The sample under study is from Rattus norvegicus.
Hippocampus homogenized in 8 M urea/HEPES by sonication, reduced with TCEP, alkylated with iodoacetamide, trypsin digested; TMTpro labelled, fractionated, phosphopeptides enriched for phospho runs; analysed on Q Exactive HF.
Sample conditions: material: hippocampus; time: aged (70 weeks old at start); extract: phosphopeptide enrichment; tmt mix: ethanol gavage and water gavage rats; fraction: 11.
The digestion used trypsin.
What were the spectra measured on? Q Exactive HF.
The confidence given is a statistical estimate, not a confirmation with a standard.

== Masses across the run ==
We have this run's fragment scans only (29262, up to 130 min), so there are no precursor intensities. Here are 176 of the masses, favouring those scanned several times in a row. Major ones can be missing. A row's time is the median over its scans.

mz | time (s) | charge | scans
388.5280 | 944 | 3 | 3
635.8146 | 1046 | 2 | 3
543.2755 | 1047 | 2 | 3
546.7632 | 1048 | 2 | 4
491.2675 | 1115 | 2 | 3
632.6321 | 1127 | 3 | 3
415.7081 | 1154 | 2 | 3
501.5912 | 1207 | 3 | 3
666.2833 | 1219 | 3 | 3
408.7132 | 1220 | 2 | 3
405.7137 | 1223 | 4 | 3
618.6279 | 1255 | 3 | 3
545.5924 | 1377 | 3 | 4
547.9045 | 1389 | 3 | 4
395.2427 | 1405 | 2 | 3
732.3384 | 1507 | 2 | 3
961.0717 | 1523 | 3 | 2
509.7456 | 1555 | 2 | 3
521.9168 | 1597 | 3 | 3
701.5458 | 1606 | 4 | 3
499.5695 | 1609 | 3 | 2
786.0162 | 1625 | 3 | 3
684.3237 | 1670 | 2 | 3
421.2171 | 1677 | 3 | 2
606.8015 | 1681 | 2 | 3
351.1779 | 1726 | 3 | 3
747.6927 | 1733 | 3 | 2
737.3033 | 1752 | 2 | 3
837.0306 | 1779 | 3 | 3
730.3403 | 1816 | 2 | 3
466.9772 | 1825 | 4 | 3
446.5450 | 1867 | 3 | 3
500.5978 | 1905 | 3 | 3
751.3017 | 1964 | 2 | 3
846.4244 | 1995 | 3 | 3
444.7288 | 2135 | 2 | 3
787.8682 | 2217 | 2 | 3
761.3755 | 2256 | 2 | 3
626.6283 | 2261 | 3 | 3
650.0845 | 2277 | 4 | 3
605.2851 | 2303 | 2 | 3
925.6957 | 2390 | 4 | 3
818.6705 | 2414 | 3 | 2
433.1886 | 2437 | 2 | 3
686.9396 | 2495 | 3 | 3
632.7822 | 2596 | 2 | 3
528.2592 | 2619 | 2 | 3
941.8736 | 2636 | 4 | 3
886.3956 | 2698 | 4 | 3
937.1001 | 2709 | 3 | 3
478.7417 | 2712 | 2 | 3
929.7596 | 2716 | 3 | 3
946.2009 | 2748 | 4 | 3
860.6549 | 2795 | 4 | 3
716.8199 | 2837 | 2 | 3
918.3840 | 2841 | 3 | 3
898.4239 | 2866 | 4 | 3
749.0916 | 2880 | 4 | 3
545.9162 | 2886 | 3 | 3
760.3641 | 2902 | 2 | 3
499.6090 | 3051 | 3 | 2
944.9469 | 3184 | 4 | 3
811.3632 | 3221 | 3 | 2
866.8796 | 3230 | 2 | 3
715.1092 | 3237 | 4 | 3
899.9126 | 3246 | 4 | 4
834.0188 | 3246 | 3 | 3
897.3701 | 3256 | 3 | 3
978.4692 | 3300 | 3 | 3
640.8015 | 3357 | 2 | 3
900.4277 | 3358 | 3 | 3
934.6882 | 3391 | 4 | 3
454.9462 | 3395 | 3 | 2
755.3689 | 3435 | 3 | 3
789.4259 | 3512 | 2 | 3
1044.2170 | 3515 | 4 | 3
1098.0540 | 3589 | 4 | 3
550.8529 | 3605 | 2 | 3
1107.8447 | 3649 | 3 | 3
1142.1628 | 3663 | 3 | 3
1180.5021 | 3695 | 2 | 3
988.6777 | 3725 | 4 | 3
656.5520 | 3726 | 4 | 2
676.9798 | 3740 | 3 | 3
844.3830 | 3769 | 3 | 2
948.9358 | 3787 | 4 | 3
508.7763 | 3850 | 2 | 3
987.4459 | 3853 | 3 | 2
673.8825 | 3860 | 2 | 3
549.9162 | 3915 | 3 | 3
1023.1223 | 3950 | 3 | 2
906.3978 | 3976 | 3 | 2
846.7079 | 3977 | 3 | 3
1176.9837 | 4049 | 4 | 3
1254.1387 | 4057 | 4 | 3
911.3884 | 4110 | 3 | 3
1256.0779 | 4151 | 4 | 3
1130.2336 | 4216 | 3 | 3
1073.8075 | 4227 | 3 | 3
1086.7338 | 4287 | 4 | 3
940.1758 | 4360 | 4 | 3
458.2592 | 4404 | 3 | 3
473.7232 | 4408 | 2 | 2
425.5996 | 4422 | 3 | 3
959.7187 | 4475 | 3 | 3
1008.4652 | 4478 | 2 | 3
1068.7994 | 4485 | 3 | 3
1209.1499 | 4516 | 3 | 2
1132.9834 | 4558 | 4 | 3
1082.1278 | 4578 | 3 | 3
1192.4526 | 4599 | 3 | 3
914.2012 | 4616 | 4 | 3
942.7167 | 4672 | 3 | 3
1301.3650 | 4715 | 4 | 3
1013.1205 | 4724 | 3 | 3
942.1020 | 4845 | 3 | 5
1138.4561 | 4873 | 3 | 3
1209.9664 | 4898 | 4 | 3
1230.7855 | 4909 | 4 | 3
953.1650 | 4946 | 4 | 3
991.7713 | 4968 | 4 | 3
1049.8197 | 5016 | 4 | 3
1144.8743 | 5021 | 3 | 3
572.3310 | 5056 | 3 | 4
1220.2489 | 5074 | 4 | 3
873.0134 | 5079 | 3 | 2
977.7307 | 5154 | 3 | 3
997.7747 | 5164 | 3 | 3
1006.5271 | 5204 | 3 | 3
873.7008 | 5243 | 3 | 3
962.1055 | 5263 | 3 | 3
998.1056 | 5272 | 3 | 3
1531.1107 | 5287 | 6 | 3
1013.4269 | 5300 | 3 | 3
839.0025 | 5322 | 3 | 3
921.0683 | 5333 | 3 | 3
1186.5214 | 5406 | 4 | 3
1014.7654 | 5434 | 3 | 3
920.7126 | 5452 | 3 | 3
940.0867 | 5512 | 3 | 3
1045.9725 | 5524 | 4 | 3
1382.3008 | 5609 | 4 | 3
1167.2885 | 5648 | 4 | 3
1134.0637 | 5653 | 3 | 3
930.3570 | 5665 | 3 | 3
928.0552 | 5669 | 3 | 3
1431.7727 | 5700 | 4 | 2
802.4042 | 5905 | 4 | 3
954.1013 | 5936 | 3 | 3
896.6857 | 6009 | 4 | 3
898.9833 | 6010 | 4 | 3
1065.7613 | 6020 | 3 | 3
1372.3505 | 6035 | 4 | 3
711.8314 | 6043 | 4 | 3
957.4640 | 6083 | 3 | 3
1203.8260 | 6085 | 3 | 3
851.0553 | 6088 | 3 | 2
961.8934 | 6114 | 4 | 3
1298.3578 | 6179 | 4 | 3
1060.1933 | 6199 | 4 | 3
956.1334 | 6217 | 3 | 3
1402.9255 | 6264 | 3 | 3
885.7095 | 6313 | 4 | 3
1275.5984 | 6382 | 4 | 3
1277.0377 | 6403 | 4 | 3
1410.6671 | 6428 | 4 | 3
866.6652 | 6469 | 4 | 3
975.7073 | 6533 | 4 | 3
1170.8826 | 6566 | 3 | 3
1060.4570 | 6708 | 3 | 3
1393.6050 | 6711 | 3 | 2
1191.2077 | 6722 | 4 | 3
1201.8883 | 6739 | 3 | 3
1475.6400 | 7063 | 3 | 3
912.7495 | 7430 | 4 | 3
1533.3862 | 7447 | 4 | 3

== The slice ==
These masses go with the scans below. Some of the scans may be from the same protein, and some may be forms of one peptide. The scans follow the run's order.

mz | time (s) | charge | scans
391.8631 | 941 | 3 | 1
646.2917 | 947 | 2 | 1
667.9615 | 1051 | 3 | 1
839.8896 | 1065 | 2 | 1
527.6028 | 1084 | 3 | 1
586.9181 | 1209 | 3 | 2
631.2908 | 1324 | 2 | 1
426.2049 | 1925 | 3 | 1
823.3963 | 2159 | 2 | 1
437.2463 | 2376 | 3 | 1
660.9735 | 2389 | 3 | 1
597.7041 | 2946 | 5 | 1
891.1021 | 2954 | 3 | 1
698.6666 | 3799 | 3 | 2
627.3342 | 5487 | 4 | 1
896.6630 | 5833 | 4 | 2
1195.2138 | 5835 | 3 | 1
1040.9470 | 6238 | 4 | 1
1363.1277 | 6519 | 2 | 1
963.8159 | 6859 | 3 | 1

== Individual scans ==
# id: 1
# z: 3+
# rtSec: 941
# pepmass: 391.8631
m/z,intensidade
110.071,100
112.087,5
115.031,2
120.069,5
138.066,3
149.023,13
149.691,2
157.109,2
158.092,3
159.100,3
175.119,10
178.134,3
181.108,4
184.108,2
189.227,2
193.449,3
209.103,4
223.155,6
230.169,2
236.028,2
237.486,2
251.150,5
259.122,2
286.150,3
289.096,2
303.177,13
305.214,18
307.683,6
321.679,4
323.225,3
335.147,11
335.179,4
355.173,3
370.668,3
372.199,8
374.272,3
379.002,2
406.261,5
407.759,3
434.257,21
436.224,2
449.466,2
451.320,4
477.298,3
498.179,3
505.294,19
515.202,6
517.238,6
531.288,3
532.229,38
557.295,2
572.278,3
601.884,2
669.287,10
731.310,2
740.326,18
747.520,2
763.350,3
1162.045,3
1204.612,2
Peak labels:
ion	m/z
y1 +R	175.12
y3 +QS[Dehydrated]	372.20
y4 +C[Carbamidomethyl]	532.23
y5 +H	669.29
y5(2+)	335.15
y6 +A	740.33
y6(2+)	370.67
b1 +[TMTpro]-E	434.26
b2 +A	505.29
b3(2+) +H	321.68
y1-H2O	157.11
y1-NH3	158.09
y3-NH3	355.17
y4-NH3	515.20
a1	406.26
a2	477.30
internal AH-CO	181.11
internal AH	209.10
internal C[Carbamidomethyl]Q	289.10
Imm-H	110.07
Imm-R-NH3	112.09
whole tag	305.21
Plausible peptides:
1) [TMTpro]-EAHC[Carbamidomethyl]QS[Dehydrated]R (confidence 75%)
2) [TMTpro]-EAHC[Carbamidomethyl]S[Dehydrated]QR (confidence 10%)
Protein: Voltage-dependent calcium channel gamma-8 subunit (Cacng8, Q8VHW5), if the peptide is right

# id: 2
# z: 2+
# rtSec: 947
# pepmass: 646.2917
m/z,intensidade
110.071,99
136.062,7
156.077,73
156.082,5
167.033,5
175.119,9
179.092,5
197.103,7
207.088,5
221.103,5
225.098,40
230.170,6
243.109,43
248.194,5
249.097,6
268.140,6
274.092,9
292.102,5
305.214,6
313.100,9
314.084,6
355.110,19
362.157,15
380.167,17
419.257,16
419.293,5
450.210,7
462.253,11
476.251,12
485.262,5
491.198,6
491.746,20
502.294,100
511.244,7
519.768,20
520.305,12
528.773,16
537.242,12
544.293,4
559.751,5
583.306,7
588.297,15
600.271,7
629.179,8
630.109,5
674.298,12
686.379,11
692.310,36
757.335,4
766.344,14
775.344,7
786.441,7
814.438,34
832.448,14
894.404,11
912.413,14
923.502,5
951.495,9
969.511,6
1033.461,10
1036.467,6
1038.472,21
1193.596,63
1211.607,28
Peak labels:
ion	m/z
y1 +H	156.08
y2 +S	243.11
y3 +H	380.17
y6 +PSQ	692.31
b1 +[TMTpro]-N	419.26
b2 +T[Phospho]	600.27
b5 +PSQ	912.41
y2-H2O	225.10
y3-H2O	362.16
y4-NH3	491.20
y6-H2O	674.30
y7-H3PO4	775.34
b2-H3PO4	502.29
b4-H3PO4	686.38
b4-H2O	766.34
b5-H3PO4	814.44
b5-H2O	894.40
b6-H3PO4	951.50
b6-H3PO4(2+)	476.25
b7-H3PO4(2+)	519.77
b7-H2O(2+)	559.75
internal PSQH	450.21
internal PSQHS	537.24
Imm-H	110.07
whole tag	305.21
Plausible peptides:
1) [TMTpro]-NT[Phospho]PSQHSH (confidence 99%)
Protein: Mitochondrial fission regulator (Q7TP73)

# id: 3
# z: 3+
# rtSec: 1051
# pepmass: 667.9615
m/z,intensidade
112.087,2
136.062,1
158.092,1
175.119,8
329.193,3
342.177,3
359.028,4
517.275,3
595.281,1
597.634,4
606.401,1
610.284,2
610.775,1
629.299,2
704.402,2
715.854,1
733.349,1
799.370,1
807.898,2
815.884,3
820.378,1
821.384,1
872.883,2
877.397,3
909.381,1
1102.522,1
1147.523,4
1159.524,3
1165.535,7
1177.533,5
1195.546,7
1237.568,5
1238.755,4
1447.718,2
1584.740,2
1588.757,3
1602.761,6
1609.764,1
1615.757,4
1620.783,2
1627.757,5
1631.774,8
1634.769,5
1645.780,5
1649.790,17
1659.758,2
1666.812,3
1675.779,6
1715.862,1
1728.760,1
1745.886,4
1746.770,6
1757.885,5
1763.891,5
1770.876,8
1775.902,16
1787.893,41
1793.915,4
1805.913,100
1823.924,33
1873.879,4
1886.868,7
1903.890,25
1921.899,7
Peak labels:
ion	m/z
y1 +R	175.12
y5	517.28
y7 +SE	733.35
y8 +S	820.38
y9 +G	877.40
y1-NH3	158.09
y3-NH3	342.18
y6-NH3	629.30
y11-H3PO4	1102.52
y12-H3PO4(2+)	595.28
b4-H3PO4	704.40
Imm-R-NH3	112.09
Plausible peptides:
1) [TMTpro]-S[Phospho]RSSS[Phospho]RGSSEASPSR (confidence 65%)
2) [TMTpro]-SRS[Phospho]SS[Phospho]RGSSEASPSR (confidence 20%)
Protein: Voltage-dependent calcium channel gamma-8 subunit (Cacng8, Q8VHW5)

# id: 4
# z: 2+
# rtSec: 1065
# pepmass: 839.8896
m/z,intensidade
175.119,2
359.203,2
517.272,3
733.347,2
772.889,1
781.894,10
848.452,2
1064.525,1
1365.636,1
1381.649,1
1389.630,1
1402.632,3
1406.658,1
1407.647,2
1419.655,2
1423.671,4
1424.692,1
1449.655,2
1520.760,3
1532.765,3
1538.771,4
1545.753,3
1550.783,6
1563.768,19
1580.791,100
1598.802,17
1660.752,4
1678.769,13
Peak labels:
ion	m/z
y1 +R	175.12
y3 +PS	359.20
y5 +AS	517.27
y7 +SE	733.35
b6-H3PO4	848.45
b8-H3PO4	1064.53
b12-H3PO4	1406.66
parent	1678.77
Plausible peptides:
1) [TMTpro]-S[Phospho]SSRGSSEASPSR (confidence 30%)
2) [TMTpro]-SSSRGS[Phospho]SEASPSR (confidence 20%)
3) [TMTpro]-SS[Phospho]SRGSSEASPSR (confidence 20%)
4) [TMTpro]-SSS[Phospho]RGSSEASPSR (confidence 20%)
Protein: Voltage-dependent calcium channel gamma-8 subunit (Cacng8, Q8VHW5)

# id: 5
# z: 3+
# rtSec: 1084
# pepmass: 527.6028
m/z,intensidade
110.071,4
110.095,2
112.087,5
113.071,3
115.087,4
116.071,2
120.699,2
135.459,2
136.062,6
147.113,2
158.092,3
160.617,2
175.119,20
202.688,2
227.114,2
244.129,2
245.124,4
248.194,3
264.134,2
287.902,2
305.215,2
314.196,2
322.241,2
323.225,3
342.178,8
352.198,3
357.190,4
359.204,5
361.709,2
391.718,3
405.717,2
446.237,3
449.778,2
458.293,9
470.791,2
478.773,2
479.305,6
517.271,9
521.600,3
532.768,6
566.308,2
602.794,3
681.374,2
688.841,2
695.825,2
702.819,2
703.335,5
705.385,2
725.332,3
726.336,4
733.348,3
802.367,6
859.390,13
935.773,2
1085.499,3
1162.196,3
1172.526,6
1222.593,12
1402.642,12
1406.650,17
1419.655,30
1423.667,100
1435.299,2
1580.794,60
Peak labels:
ion	m/z
y1 +R	175.12
y3 +PS	359.20
y4 +S	446.24
y5 +A	517.27
y7 +SE	733.35
y8 +S[Dehydrated]	802.37
y9 +G	859.39
b3 +[TMTpro]-SSS	566.31
b4(2+) +R	361.71
b8(2+)	532.77
b10 +AS	1222.59
y1-NH3	158.09
y2-NH3	245.12
y3-NH3	342.18
y11-NH3	1085.50
y12-NH3	1172.53
b4-NH3	705.39
b10-H2O(2+)	602.79
parent-H2O(3+)	521.60
parent	1580.79
Imm-R-NH3	112.09
whole tag	305.22
Plausible peptides:
1) [TMTpro]-SSSRGS[Dehydrated]SEASPSR (confidence 85%)
Protein: Voltage-dependent calcium channel gamma-8 subunit (Cacng8, Q8VHW5)

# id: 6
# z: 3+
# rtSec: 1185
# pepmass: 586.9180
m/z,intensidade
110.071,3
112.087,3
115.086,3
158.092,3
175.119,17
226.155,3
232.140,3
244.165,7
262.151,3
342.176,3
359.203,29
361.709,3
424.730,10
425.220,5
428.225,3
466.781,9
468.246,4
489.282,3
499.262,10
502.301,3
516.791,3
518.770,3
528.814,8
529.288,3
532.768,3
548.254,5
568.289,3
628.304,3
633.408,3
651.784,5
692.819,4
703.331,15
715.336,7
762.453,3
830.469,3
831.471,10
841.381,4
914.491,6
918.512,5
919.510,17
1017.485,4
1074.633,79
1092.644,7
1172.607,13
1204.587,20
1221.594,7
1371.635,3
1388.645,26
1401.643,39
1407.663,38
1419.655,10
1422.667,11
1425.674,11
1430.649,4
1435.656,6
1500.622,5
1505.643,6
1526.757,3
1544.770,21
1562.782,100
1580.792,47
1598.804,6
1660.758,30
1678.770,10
Relative to scan 5, the neutral mass is about 177.95 Da heavier. Recurring here: scan 5's b4(2+), y1 and y3.
Peak labels:
ion	m/z
y1 +R	175.12
y2 +S	262.15
y3 +P	359.20
b4(2+)	361.71
y1-NH3	158.09
y3-NH3	342.18
y4-H3PO4	428.23
y5-H3PO4	499.26
y6-H3PO4	628.30
y7-H3PO4	715.34
b6-H3PO4(2+)	424.73
b7-H3PO4(2+)	468.25
b8-H3PO4(2+)	532.77
b9-H3PO4(2+)	568.29
b10-H3PO4(2+)	651.78
Imm-R-NH3	112.09
Plausible peptides:
1) [TMTpro]-SSSRGS[Phospho]SEAS[Phospho]PSR (confidence 65%)
2) [TMTpro]-S[Phospho]SSRGSSEAS[Phospho]PSR (confidence 15%)
3) [TMTpro]-SS[Phospho]SRGSSEAS[Phospho]PSR (confidence 5%)
4) [TMTpro]-SSS[Phospho]RGSSEAS[Phospho]PSR (confidence 5%)
Protein: Voltage-dependent calcium channel gamma-8 subunit (Cacng8, Q8VHW5)

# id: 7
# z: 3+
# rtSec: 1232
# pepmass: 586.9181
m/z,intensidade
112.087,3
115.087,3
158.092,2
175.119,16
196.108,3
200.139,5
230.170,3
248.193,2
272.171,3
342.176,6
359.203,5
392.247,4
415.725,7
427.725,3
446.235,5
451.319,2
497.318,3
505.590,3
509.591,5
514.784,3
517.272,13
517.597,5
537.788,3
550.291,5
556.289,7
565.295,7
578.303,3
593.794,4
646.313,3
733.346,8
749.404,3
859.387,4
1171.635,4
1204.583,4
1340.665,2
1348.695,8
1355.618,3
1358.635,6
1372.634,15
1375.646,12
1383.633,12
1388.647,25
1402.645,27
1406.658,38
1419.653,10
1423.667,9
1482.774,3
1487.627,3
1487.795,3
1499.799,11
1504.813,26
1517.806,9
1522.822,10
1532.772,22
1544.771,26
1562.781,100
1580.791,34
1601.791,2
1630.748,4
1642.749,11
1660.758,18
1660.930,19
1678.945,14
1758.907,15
Peak labels:
ion	m/z
y1 +R	175.12
y3 +PS	359.20
y4 +S	446.24
y5 +A	517.27
y6 +E	646.31
y7 +S	733.35
b1 +[TMTpro]-S	392.25
y1-NH3	158.09
y3-NH3	342.18
y9-H2O	859.39
Imm-R-NH3	112.09
Plausible peptides:
1) [TMTpro]-SS[Phospho]S[Phospho]RGSSEASPSR (confidence 50%)
2) [TMTpro]-SS[Phospho]SRGS[Phospho]SEASPSR (confidence 15%)
3) [TMTpro]-SSS[Phospho]RGS[Phospho]SEASPSR (confidence 10%)
Protein: Voltage-dependent calcium channel gamma-8 subunit (Cacng8, Q8VHW5), if the peptide is right

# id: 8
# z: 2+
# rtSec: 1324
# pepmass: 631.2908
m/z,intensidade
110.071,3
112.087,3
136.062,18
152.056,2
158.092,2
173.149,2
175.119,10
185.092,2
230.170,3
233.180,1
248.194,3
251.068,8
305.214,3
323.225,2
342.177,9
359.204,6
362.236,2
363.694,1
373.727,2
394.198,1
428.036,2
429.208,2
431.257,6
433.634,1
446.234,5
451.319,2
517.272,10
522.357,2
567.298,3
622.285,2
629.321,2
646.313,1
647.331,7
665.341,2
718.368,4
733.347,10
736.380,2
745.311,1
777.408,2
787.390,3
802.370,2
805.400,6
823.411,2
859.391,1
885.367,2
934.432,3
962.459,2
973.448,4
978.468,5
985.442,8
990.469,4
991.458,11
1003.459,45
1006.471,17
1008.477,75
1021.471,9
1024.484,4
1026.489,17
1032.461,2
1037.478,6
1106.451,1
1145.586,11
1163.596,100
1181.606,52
Against scan 5, the neutral mass is about 319.22 Da lighter. Shared peaks include that scan's y1, y3, y4, y5 and y7.
Peak labels:
ion	m/z
y1 +R	175.12
y3 +PS	359.20
y4 +S	446.23
y5 +A	517.27
y6 +E	646.31
y7 +S	733.35
b1 +[TMTpro]-G	362.24
b4 +S[Phospho]SE	745.31
y1-NH3	158.09
y3-NH3	342.18
y4-NH3	429.21
y8-H3PO4	802.37
b2-H3PO4	431.26
b4-H3PO4	647.33
b5-H3PO4	718.37
b6-H3PO4	805.40
b6-H2O	885.37
parent-H2O(2+)	622.29
Imm-R-NH3	112.09
whole tag	305.21
Plausible peptides:
1) [TMTpro]-GS[Phospho]SEASPSR (confidence 99%)
Protein: Voltage-dependent calcium channel gamma-8 subunit (Cacng8, Q8VHW5)

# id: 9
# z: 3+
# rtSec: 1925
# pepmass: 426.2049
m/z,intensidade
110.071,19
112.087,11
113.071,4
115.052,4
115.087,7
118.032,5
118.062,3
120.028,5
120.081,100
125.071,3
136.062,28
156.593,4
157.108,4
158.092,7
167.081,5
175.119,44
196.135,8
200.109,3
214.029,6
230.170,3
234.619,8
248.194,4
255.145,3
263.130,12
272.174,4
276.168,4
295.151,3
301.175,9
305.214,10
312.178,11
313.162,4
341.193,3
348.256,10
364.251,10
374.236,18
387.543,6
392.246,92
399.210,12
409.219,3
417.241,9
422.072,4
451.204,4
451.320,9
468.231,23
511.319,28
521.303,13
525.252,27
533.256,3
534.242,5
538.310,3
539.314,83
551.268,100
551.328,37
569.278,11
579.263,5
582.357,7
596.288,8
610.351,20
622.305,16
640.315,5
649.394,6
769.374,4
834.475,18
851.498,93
Peak labels:
ion	m/z
y1 +R	175.12
y2 +H	312.18
y2(2+)	156.59
y3 +S	399.21
y3(2+)	200.11
b1 +[TMTpro]-S	392.25
b2 +F	539.31
b3 +A	610.35
y1-H2O	157.11
y1-NH3	158.09
y2-NH3	295.15
y4-H3PO4	468.23
y4-H3PO4(2+)	234.62
y5-H3PO4	569.28
y6-H3PO4	640.32
b2-H2O	521.30
a1	364.25
a2	511.32
a3	582.36
Imm-H	110.07
Imm-R-NH3	112.09
Imm-F	120.08
whole tag	305.21
Plausible peptides:
1) [TMTpro]-SFATS[Phospho]SHR (confidence 98%)
Protein: Mitochondrial fission regulator (Q7TP73)

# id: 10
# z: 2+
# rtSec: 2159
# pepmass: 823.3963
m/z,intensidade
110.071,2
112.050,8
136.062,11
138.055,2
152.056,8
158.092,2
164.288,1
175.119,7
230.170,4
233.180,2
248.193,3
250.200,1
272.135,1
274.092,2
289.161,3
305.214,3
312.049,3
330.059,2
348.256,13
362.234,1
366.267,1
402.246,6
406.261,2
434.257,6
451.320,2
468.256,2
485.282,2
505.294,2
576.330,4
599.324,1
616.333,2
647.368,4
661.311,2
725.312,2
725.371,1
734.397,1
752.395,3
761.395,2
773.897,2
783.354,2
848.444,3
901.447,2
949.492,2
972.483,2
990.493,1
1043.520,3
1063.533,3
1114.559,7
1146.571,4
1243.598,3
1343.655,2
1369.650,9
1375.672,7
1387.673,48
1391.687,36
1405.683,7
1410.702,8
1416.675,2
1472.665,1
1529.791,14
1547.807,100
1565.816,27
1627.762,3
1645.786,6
Peak labels:
ion	m/z
y1 +R	175.12
y2 +N	289.16
y3 +L	402.25
b1 +[TMTpro]-E	434.26
b2 +A	505.29
b3 +A	576.33
b4 +A	647.37
b5 +S	734.40
b6 +N	848.44
b7 +T	949.49
b8 +N	1063.53
y1-NH3	158.09
y2-NH3	272.14
y4-H3PO4	485.28
y5-H3PO4	599.32
y8-H3PO4	901.45
y9-H3PO4	972.48
y10-H3PO4	1043.52
y11-H3PO4	1114.56
b9-H3PO4	1146.57
a1	406.26
parent	1645.79
whole tag	305.21
Plausible peptides:
1) [TMTpro]-EAAASNTNT[Phospho]LNR (confidence 99%)
Protein: Voltage-dependent calcium channel gamma-8 subunit (Cacng8, Q8VHW5)

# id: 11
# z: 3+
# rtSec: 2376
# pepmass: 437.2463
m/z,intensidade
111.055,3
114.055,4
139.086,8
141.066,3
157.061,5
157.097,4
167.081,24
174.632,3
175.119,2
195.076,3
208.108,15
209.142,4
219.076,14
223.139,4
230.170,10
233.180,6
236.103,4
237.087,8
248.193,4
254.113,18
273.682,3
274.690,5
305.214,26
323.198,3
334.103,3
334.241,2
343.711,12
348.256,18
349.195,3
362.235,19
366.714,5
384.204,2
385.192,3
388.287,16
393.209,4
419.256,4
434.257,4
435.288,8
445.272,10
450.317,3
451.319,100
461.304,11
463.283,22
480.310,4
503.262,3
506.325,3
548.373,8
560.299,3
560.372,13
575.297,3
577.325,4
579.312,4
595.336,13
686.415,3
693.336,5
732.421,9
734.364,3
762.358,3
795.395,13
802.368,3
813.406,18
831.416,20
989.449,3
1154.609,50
Peak labels:
ion	m/z
y1 +K[TMTpro]	451.32
y2 +P	548.37
y2(2+)	274.69
y4 +DS[Dehydrated]	732.42
y4(2+)	366.71
b1 +[TMTpro]-G	362.24
b2 +T	463.28
b4 +DD	693.34
b5 +S[Dehydrated]	762.36
b2-H2O	445.27
b3-H2O	560.30
a1	334.24
a2	435.29
a5	734.36
whole tag	305.21
Plausible peptides:
1) [TMTpro]-GTDDS[Dehydrated]PK[TMTpro] (confidence 90%)
Protein: Transcription elongation factor A like 5 (Tceal5, M0RDJ7)

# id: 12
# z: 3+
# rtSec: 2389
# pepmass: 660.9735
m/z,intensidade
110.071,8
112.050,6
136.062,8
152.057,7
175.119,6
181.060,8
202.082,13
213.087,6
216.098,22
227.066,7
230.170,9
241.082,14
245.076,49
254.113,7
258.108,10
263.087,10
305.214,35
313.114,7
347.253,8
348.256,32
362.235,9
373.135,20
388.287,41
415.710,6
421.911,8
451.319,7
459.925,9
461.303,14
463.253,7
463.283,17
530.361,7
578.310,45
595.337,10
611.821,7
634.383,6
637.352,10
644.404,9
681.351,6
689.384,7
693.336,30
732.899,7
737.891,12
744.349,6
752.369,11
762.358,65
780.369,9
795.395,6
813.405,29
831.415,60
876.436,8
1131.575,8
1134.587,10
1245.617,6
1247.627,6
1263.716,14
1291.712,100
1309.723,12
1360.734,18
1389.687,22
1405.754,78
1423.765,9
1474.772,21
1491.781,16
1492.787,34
Against scan 11, this peptide measures about 671.18 Da heavier. Recurring here: scan 11's b1, b2 and b4.
Peak labels:
ion	m/z
y2 +ED	263.09
b1 +[TMTpro]-G	362.24
b2 +T	463.28
b3 +D	578.31
b4 +D	693.34
b7 +S[Phospho]PK[TMTpro]	1389.69
b8(2+) +N	752.37
y2-H2O	245.08
y3-H2O	373.14
b5-H3PO4	762.36
b7-H3PO4	1291.71
b8-H3PO4	1405.75
b9-H3PO4	1492.79
internal NS	202.08
internal SQ	216.10
internal QE	258.11
internal PK[TMTpro]	530.36
internal K[TMTpro]NS	634.38
internal PK[TMTpro]N	644.40
whole tag	305.21
Plausible peptides:
1) [TMTpro]-GTDDS[Phospho]PK[TMTpro]NSQED (confidence 95%)
Protein: Transcription elongation factor A like 5 (Tceal5, M0RDJ7)

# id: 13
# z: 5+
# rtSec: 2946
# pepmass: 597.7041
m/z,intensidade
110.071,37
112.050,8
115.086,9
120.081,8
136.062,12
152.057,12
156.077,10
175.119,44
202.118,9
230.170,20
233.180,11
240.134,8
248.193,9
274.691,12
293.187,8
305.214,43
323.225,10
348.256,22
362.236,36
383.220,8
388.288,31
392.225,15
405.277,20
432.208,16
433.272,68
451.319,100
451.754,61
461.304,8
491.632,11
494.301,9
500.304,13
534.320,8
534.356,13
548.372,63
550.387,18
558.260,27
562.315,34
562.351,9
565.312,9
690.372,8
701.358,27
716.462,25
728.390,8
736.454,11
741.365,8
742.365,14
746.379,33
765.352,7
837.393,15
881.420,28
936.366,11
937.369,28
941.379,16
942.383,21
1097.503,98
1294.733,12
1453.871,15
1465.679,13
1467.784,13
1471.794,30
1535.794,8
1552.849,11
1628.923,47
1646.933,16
Peak labels: no ion series assigned
Plausible peptides: unknown

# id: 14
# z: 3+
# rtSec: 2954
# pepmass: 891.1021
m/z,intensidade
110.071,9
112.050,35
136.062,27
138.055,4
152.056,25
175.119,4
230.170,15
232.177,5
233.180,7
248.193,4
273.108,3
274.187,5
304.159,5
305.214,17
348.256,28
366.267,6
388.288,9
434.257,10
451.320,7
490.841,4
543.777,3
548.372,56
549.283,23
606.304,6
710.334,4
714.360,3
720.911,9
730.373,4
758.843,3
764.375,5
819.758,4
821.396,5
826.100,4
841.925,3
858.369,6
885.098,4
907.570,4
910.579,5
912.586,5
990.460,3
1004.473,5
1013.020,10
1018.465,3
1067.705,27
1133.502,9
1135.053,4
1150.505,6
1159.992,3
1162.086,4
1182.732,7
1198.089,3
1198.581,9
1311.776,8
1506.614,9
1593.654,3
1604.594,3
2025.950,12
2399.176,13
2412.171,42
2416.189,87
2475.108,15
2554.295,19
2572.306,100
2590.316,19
Peak labels:
ion	m/z
y1 +K[TMTpro]	451.32
y2 +P	548.37
y3(2+) +K[TMTpro]	490.84
y4 +S	1067.71
y5 +D	1182.73
y6 +E	1311.78
y7(2+) +E	720.91
b1 +[TMTpro]-E	434.26
b2 +D	549.28
b3 +G	606.30
b5 +GT	764.38
b6 +G	821.40
b12	1604.59
y14-H3PO4(2+)	1013.02
b9-H3PO4	1133.50
b12-H3PO4	1506.61
b13-H3PO4	1593.65
b14-H3PO4	2025.95
parent-H2O(3+)	885.10
whole tag	305.21
Plausible peptides:
1) [TMTpro]-EDGGTGS[Phospho]QDEEDSK[TMTpro]PK[TMTpro] (confidence 99%)
Protein: Calnexin (Canx, P35565)

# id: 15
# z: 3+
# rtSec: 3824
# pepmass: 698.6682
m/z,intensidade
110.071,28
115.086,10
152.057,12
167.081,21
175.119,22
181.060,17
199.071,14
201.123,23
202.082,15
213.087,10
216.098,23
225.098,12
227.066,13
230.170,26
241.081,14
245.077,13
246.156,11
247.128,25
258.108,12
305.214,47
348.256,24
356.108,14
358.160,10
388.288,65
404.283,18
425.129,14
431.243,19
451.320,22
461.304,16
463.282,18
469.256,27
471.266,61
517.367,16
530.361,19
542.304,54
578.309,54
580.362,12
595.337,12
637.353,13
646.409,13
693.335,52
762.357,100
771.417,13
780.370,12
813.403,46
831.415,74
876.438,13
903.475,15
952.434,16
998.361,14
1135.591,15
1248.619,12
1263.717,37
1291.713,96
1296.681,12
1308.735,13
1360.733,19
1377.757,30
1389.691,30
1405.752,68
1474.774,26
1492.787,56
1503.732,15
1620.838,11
Compared with scan 12, this peptide measures about 113.08 Da heavier. Recurring here: that scan's b2, b3, b4 and b7.
Peak labels:
ion	m/z
y2 +DL	247.13
b2 +[TMTpro]-GT	463.28
b3 +D	578.31
b4 +D	693.34
b7 +S[Phospho]PK[TMTpro]	1389.69
b8 +N	1503.73
y3-H2O	358.16
b5-H3PO4	762.36
b7-H3PO4	1291.71
b8-H3PO4	1405.75
b9-H3PO4	1492.79
b10-H3PO4	1620.84
whole tag	305.21
Plausible peptides:
1) [TMTpro]-GTDDS[Phospho]PK[TMTpro]NSQEDL (confidence 98%)
Protein: Transcription elongation factor A like 5 (Tceal5, M0RDJ7)

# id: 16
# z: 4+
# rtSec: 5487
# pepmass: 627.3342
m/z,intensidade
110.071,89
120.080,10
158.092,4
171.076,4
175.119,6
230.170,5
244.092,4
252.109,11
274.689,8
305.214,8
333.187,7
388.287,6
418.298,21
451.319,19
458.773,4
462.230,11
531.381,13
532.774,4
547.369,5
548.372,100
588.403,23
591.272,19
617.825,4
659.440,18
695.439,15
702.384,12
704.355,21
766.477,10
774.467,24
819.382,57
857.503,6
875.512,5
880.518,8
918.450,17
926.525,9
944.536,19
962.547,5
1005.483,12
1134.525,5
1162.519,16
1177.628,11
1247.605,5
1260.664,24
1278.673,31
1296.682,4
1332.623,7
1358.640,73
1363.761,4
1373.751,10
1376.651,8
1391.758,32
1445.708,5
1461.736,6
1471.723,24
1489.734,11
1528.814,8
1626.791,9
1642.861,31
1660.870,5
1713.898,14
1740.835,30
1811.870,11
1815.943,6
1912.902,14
Peak labels:
ion	m/z
y1 +K[TMTpro]	451.32
y2 +P	548.37
y2(2+)	274.69
y3 +F	695.44
y4 +A	766.48
y5 +N	880.52
b8	1162.52
b10 +LT	1376.65
b11 +L	1489.73
b12 +H	1626.79
b13 +N	1740.84
b14 +A	1811.87
b4-H2O	702.38
b8-H3PO4(2+)	532.77
b9-H3PO4	1177.63
b10-H3PO4	1278.67
b10-H2O	1358.64
b11-H3PO4	1391.76
b11-H2O	1471.72
b12-H3PO4	1528.81
b13-H3PO4	1642.86
b14-H3PO4	1713.90
a8	1134.53
a11	1461.74
internal HN	252.11
Imm-H	110.07
Imm-F	120.08
whole tag	305.21
Plausible peptides:
1) [TMTpro]-DRGSS[Phospho]AGFLTLHNAFPK[TMTpro] (confidence 55%)
2) [TMTpro]-DRGS[Phospho]SAGFLTLHNAFPK[TMTpro] (confidence 45%)
Protein: Voltage-dependent calcium channel gamma-8 subunit (Cacng8, Q8VHW5)

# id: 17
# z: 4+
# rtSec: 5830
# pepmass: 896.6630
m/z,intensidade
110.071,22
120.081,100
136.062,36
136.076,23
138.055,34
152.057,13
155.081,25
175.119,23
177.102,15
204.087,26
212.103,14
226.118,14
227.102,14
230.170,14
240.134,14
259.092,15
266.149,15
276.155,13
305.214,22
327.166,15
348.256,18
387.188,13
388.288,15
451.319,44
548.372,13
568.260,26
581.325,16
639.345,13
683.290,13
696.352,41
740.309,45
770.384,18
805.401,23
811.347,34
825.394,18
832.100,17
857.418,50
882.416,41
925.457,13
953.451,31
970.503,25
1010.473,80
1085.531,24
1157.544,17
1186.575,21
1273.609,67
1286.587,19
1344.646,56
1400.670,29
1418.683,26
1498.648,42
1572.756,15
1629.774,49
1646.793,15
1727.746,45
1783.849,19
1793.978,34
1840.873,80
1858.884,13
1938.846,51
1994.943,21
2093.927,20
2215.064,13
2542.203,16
Peak labels:
ion	m/z
y1 +R	175.12
y5	639.35
y6 +M	770.38
y7 +S	857.42
y8 +I	970.50
y9 +D	1085.53
y10 +T	1186.58
y11 +S	1273.61
y12 +A	1344.65
b15	1727.75
b18 +PGG	1938.85
b6-H3PO4	805.40
b12-H3PO4	1418.68
b12-H2O	1498.65
b14-H3PO4	1572.76
b15-H3PO4	1629.77
b17-H3PO4	1783.85
b18-H3PO4	1840.87
b20-H3PO4	1994.94
internal PG	155.08
internal PGG	212.10
Imm-F	120.08
Imm-Y	136.08
whole tag	305.21
Plausible peptides:
1) [TMTpro]-GSS[Phospho]EASPSRDASPGGPGGPGFASTDISMYTLSR (confidence 35%)
2) [TMTpro]-GSSEAS[Phospho]PSRDASPGGPGGPGFASTDISMYTLSR (confidence 35%)
3) [TMTpro]-GS[Phospho]SEASPSRDASPGGPGGPGFASTDISMYTLSR (confidence 25%)
Protein: Voltage-dependent calcium channel gamma-8 subunit (Cacng8, Q8VHW5)

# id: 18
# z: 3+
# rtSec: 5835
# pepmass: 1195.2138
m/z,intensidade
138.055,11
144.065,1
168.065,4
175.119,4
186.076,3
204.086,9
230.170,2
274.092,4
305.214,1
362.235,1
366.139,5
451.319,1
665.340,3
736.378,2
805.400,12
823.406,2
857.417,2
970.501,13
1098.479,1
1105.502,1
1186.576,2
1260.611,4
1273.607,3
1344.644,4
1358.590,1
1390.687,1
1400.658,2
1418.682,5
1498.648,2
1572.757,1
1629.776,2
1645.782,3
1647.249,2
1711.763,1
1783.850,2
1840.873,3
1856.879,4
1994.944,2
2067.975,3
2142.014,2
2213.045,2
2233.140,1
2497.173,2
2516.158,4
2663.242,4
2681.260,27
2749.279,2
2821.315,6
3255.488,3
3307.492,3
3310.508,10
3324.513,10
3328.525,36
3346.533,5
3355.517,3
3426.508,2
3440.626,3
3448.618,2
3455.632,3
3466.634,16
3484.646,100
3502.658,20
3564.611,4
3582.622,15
Relative to scan 8, the neutral mass is about 2322.05 Da heavier. Shared peaks include scan 8's b1 and y1. Shifted by that mass: scan 8's y3 to 2681.26 (y27 here).
Peak labels:
ion	m/z
y1 +R	175.12
y7	857.42
y8 +I	970.50
y10 +TD	1186.58
y11 +S	1273.61
y12 +A	1344.64
y15 +PGF	1645.78
y18 +PGG	1856.88
y21 +PGG	2067.98
y25	2497.17
y27 +PS	2681.26
b1 +[TMTpro]-G	362.24
b4 +SSE	665.34
b5 +A	736.38
b10	1358.59
y27-H2O	2663.24
y29-H3PO4	2821.32
b6-H3PO4	805.40
b10-H3PO4	1260.61
b12-H3PO4	1418.68
b12-H2O	1498.65
b14-H3PO4	1572.76
b15-H3PO4	1629.78
b17-H3PO4	1783.85
b18-H3PO4	1840.87
b20-H3PO4	1994.94
b21-H3PO4	2142.01
b22-H3PO4	2213.05
b25-H3PO4	2516.16
whole tag	305.21
Plausible peptides:
1) [TMTpro]-GSSEAS[Phospho]PSRDASPGGPGGPGFASTDISMYTLSR (confidence 85%)
2) [TMTpro]-GSSEASPS[Phospho]RDASPGGPGGPGFASTDISMYTLSR (confidence 10%)
Protein: Voltage-dependent calcium channel gamma-8 subunit (Cacng8, Q8VHW5)

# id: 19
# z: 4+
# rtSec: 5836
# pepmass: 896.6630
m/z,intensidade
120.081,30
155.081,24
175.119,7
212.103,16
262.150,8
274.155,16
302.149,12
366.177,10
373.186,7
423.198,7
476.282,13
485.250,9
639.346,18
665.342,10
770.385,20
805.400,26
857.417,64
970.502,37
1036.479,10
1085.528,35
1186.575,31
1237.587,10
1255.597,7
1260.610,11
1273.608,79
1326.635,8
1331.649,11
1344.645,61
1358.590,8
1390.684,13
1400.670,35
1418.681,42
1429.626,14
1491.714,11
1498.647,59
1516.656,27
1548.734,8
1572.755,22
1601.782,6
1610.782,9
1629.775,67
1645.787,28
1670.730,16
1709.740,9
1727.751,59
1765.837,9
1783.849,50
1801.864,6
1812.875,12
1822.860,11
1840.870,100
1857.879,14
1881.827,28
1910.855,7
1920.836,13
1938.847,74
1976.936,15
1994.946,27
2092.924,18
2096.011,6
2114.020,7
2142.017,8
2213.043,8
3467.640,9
The same neutral mass as scan 18, at another charge and at about the same time. Recurring here: that scan's b10, y1, y7, y8, y10, y11, y12 and y15.
Peak labels:
ion	m/z
y1 +R	175.12
y2 +S	262.15
y4 +TL	476.28
y5 +Y	639.35
y6 +M	770.39
y7 +S	857.42
y8 +I	970.50
y9 +D	1085.53
y10 +T	1186.58
y11 +S	1273.61
y12 +A	1344.65
y13 +F	1491.71
y14 +G	1548.73
y15 +P	1645.79
b4	665.34
b10	1358.59
b11 +A	1429.63
b12 +S	1516.66
b14 +PG	1670.73
b15 +G	1727.75
b17 +PG	1881.83
b18 +G	1938.85
b20 +PG	2092.92
y11-H2O	1255.60
y12-H2O	1326.64
b6-H3PO4	805.40
b10-H3PO4	1260.61
b11-H3PO4	1331.65
b12-H3PO4	1418.68
b12-H2O	1498.65
b14-H3PO4	1572.76
b15-H3PO4	1629.78
b15-H2O	1709.74
b17-H3PO4	1783.85
b18-H3PO4	1840.87
b18-H2O	1920.84
b20-H3PO4	1994.95
b21-H3PO4	2142.02
b22-H3PO4	2213.04
a18	1910.86
internal PG	155.08
internal PGG	212.10
internal PGF	302.15
internal PGGPG	366.18
internal PGFA	373.19
internal PGGPGG	423.20
Imm-F	120.08
Plausible peptides:
1) [TMTpro]-GSSEAS[Phospho]PSRDASPGGPGGPGFASTDISMYTLSR (confidence 90%)
Protein: Voltage-dependent calcium channel gamma-8 subunit (Cacng8, Q8VHW5)

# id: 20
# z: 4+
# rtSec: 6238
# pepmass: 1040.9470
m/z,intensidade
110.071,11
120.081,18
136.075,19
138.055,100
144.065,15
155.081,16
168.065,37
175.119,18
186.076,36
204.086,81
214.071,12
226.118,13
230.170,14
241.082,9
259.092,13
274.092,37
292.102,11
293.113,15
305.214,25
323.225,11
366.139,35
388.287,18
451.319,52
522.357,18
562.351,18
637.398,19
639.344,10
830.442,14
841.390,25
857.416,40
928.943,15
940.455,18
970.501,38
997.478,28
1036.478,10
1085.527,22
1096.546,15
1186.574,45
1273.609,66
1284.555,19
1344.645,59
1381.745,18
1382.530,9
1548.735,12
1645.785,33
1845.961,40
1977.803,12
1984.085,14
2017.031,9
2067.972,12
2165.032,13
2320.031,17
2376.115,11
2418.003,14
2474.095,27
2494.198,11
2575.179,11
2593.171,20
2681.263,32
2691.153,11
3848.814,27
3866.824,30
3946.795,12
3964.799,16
Peak labels:
ion	m/z
y1 +R	175.12
y5	639.34
y7 +SM	857.42
y8 +I	970.50
y9 +D	1085.53
y10 +T	1186.57
y11 +S	1273.61
y12 +A	1344.65
y14 +GF	1548.74
y15 +P	1645.79
y18(2+) +PGG	928.94
y21 +PGG	2067.97
y27	2681.26
b5-H3PO4	841.39
b10-H3PO4	1382.53
b22-H3PO4	2418.00
Imm-F	120.08
Imm-Y	136.08
whole tag	305.21
Plausible peptides:
1) [TMTpro]-S[Phospho]S[Phospho]SRGSSEAS[Phospho]PSRDASPGGPGGPGFASTDISMYTLSR (confidence 30%)
2) [TMTpro]-S[Phospho]SS[Phospho]RGSSEAS[Phospho]PSRDASPGGPGGPGFASTDISMYTLSR (confidence 25%)
3) [TMTpro]-S[Phospho]S[Phospho]SRGSS[Phospho]EASPSRDASPGGPGGPGFASTDISMYTLSR (confidence 5%)
Protein: Voltage-dependent calcium channel gamma-8 subunit (Cacng8, Q8VHW5), if the peptide is right

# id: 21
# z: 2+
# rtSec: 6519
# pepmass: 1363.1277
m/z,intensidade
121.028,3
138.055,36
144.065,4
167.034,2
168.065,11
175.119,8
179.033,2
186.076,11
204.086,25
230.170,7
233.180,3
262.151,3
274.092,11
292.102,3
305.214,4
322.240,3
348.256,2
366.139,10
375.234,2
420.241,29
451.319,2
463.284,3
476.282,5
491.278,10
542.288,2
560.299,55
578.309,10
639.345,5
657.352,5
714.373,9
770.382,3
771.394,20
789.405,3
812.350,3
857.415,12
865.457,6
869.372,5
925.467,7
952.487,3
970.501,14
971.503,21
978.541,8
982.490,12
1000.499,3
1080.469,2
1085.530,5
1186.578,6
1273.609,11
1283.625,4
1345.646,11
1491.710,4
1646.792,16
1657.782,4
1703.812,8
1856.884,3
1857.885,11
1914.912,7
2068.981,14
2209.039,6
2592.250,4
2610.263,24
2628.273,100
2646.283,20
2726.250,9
Compared with scan 18, this peptide measures about 858.38 Da lighter. Shared peaks include that scan's y1, y7, y8, y10, y11 and y18.
Peak labels:
ion	m/z
y1 +R	175.12
y2 +S	262.15
y3 +L	375.23
y4 +T	476.28
y5 +Y	639.35
y6 +M	770.38
y7 +S	857.42
y8 +I	970.50
y9 +D	1085.53
y10 +T	1186.58
y11 +S	1273.61
y13 +FA	1491.71
y18	1856.88
b1 +[TMTpro]-D	420.24
b2 +A	491.28
b5 +S[Phospho]PG	812.35
b6 +G	869.37
b9 +PGG	1080.47
y8-H2O	952.49
b3-H3PO4	560.30
b4-H3PO4	657.35
b5-H3PO4	714.37
b6-H3PO4	771.39
b8-H3PO4	925.47
b9-H3PO4	982.49
b12-H3PO4	1283.63
b16-H3PO4	1657.78
b18-H3PO4	1857.89
a2	463.28
whole tag	305.21
Plausible peptides:
1) [TMTpro]-DAS[Phospho]PGGPGGPGFASTDISMYTLSR (confidence 99%)
Protein: Voltage-dependent calcium channel gamma-8 subunit (Cacng8, Q8VHW5)

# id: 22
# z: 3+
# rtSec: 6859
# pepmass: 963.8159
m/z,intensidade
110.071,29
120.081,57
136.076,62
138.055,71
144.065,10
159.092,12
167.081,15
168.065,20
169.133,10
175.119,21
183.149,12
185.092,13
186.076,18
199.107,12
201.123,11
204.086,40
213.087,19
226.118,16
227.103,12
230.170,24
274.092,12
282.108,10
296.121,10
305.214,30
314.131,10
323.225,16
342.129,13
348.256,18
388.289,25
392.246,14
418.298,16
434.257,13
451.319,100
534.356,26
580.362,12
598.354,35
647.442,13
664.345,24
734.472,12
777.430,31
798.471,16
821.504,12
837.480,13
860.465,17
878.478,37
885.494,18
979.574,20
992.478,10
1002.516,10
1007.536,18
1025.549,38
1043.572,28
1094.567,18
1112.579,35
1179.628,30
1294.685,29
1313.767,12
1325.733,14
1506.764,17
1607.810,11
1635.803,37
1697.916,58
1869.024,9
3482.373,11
Peak labels:
ion	m/z
y1 +K[TMTpro]	451.32
y2 +M[Oxidation]	598.35
y4 +SI	798.47
y7 +GTS	1043.57
b1 +[TMTpro]-E	434.26
b3 +TE	664.35
b4 +L	777.43
b5 +T	878.48
b6 +F	1025.55
b7 +S	1112.58
y2-CH4SO	534.36
y3-CH4SO	647.44
y4-CH4SO	734.47
y5-CH4SO	821.50
y7-CH4SO	979.57
b5-H2O	860.47
b6-H2O	1007.54
b7-H2O	1094.57
b9-H3PO4	1294.69
b11-H3PO4	1506.76
b12-H3PO4	1635.80
internal PD-CO	185.09
internal SL	201.12
internal PD	213.09
internal PDE	342.13
Imm-F	120.08
whole tag	305.21
Plausible peptides:
1) [TMTpro]-ETELTFSLS[Phospho]PDELGTSSIM[Oxidation]K[TMTpro] (confidence 99%)
Protein: Vacuolar protein sorting 13 homolog D (Vps13d, A0A8I6GHP9)

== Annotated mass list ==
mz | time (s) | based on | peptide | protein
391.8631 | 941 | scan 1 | [TMTpro]-EAHC[Carbamidomethyl]QS[Dehydrated]R (uncertain) | Cacng8, if the peptide is right
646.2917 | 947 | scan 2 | [TMTpro]-NT[Phospho]PSQHSH | Mitochondrial fission regulator (Q7TP73)
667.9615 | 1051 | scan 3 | [TMTpro]-S[Phospho]RSSS[Phospho]RGSSEASPSR (site uncertain) | Cacng8
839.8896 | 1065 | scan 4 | [TMTpro]-S[Phospho]SSRGSSEASPSR (site uncertain) | Cacng8
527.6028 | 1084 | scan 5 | [TMTpro]-SSSRGS[Dehydrated]SEASPSR | Cacng8
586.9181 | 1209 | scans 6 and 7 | [TMTpro]-SSSRGS[Phospho]SEAS[Phospho]PSR (site uncertain) | Cacng8
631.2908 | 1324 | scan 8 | [TMTpro]-GS[Phospho]SEASPSR | Cacng8
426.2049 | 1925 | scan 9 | [TMTpro]-SFATS[Phospho]SHR | Mitochondrial fission regulator (Q7TP73)
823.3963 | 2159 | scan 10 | [TMTpro]-EAAASNTNT[Phospho]LNR | Cacng8
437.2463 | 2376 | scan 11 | [TMTpro]-GTDDS[Dehydrated]PK[TMTpro] | Tceal5
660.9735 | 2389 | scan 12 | [TMTpro]-GTDDS[Phospho]PK[TMTpro]NSQED | Tceal5
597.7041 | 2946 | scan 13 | unlabelled | -
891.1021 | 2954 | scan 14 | [TMTpro]-EDGGTGS[Phospho]QDEEDSK[TMTpro]PK[TMTpro] | Canx
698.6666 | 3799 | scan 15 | [TMTpro]-GTDDS[Phospho]PK[TMTpro]NSQEDL | Tceal5
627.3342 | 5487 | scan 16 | [TMTpro]-DRGSS[Phospho]AGFLTLHNAFPK[TMTpro] (site uncertain) | Cacng8
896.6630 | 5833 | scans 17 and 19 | [TMTpro]-GSSEAS[Phospho]PSRDASPGGPGGPGFASTDISMYTLSR | Cacng8
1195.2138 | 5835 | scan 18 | [TMTpro]-GSSEAS[Phospho]PSRDASPGGPGGPGFASTDISMYTLSR (site uncertain) | Cacng8
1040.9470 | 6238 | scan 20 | [TMTpro]-S[Phospho]S[Phospho]SRGSSEAS[Phospho]PSRDASPGGPGGPGFASTDISMYTLSR (only a guess) | Cacng8, if the peptide is right
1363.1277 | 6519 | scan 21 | [TMTpro]-DAS[Phospho]PGGPGGPGFASTDISMYTLSR | Cacng8
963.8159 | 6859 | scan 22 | [TMTpro]-ETELTFSLS[Phospho]PDELGTSSIM[Oxidation]K[TMTpro] | Vps13d

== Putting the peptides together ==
- Scans 2 and 9: 2 peptides of Mitochondrial fission regulator (Q7TP73). These scans cover residues 396-403 and 563-570 of its 1645 residues.
- Scans 3, 4, 5, 6, 8, 10, 16, 17, 18, 19 and 21: 7 peptides of Voltage-dependent calcium channel gamma-8 subunit (Cacng8, Q8VHW5). These scans cover residues 273-311, 354-370 and 405-416 of its 421 residues. Scans 1, 7 and 20 may belong here too.
- Scans 11, 12 and 15: 3 peptides of Transcription elongation factor A like 5 (Tceal5, M0RDJ7). These scans cover residues 151-163 of its 235 residues.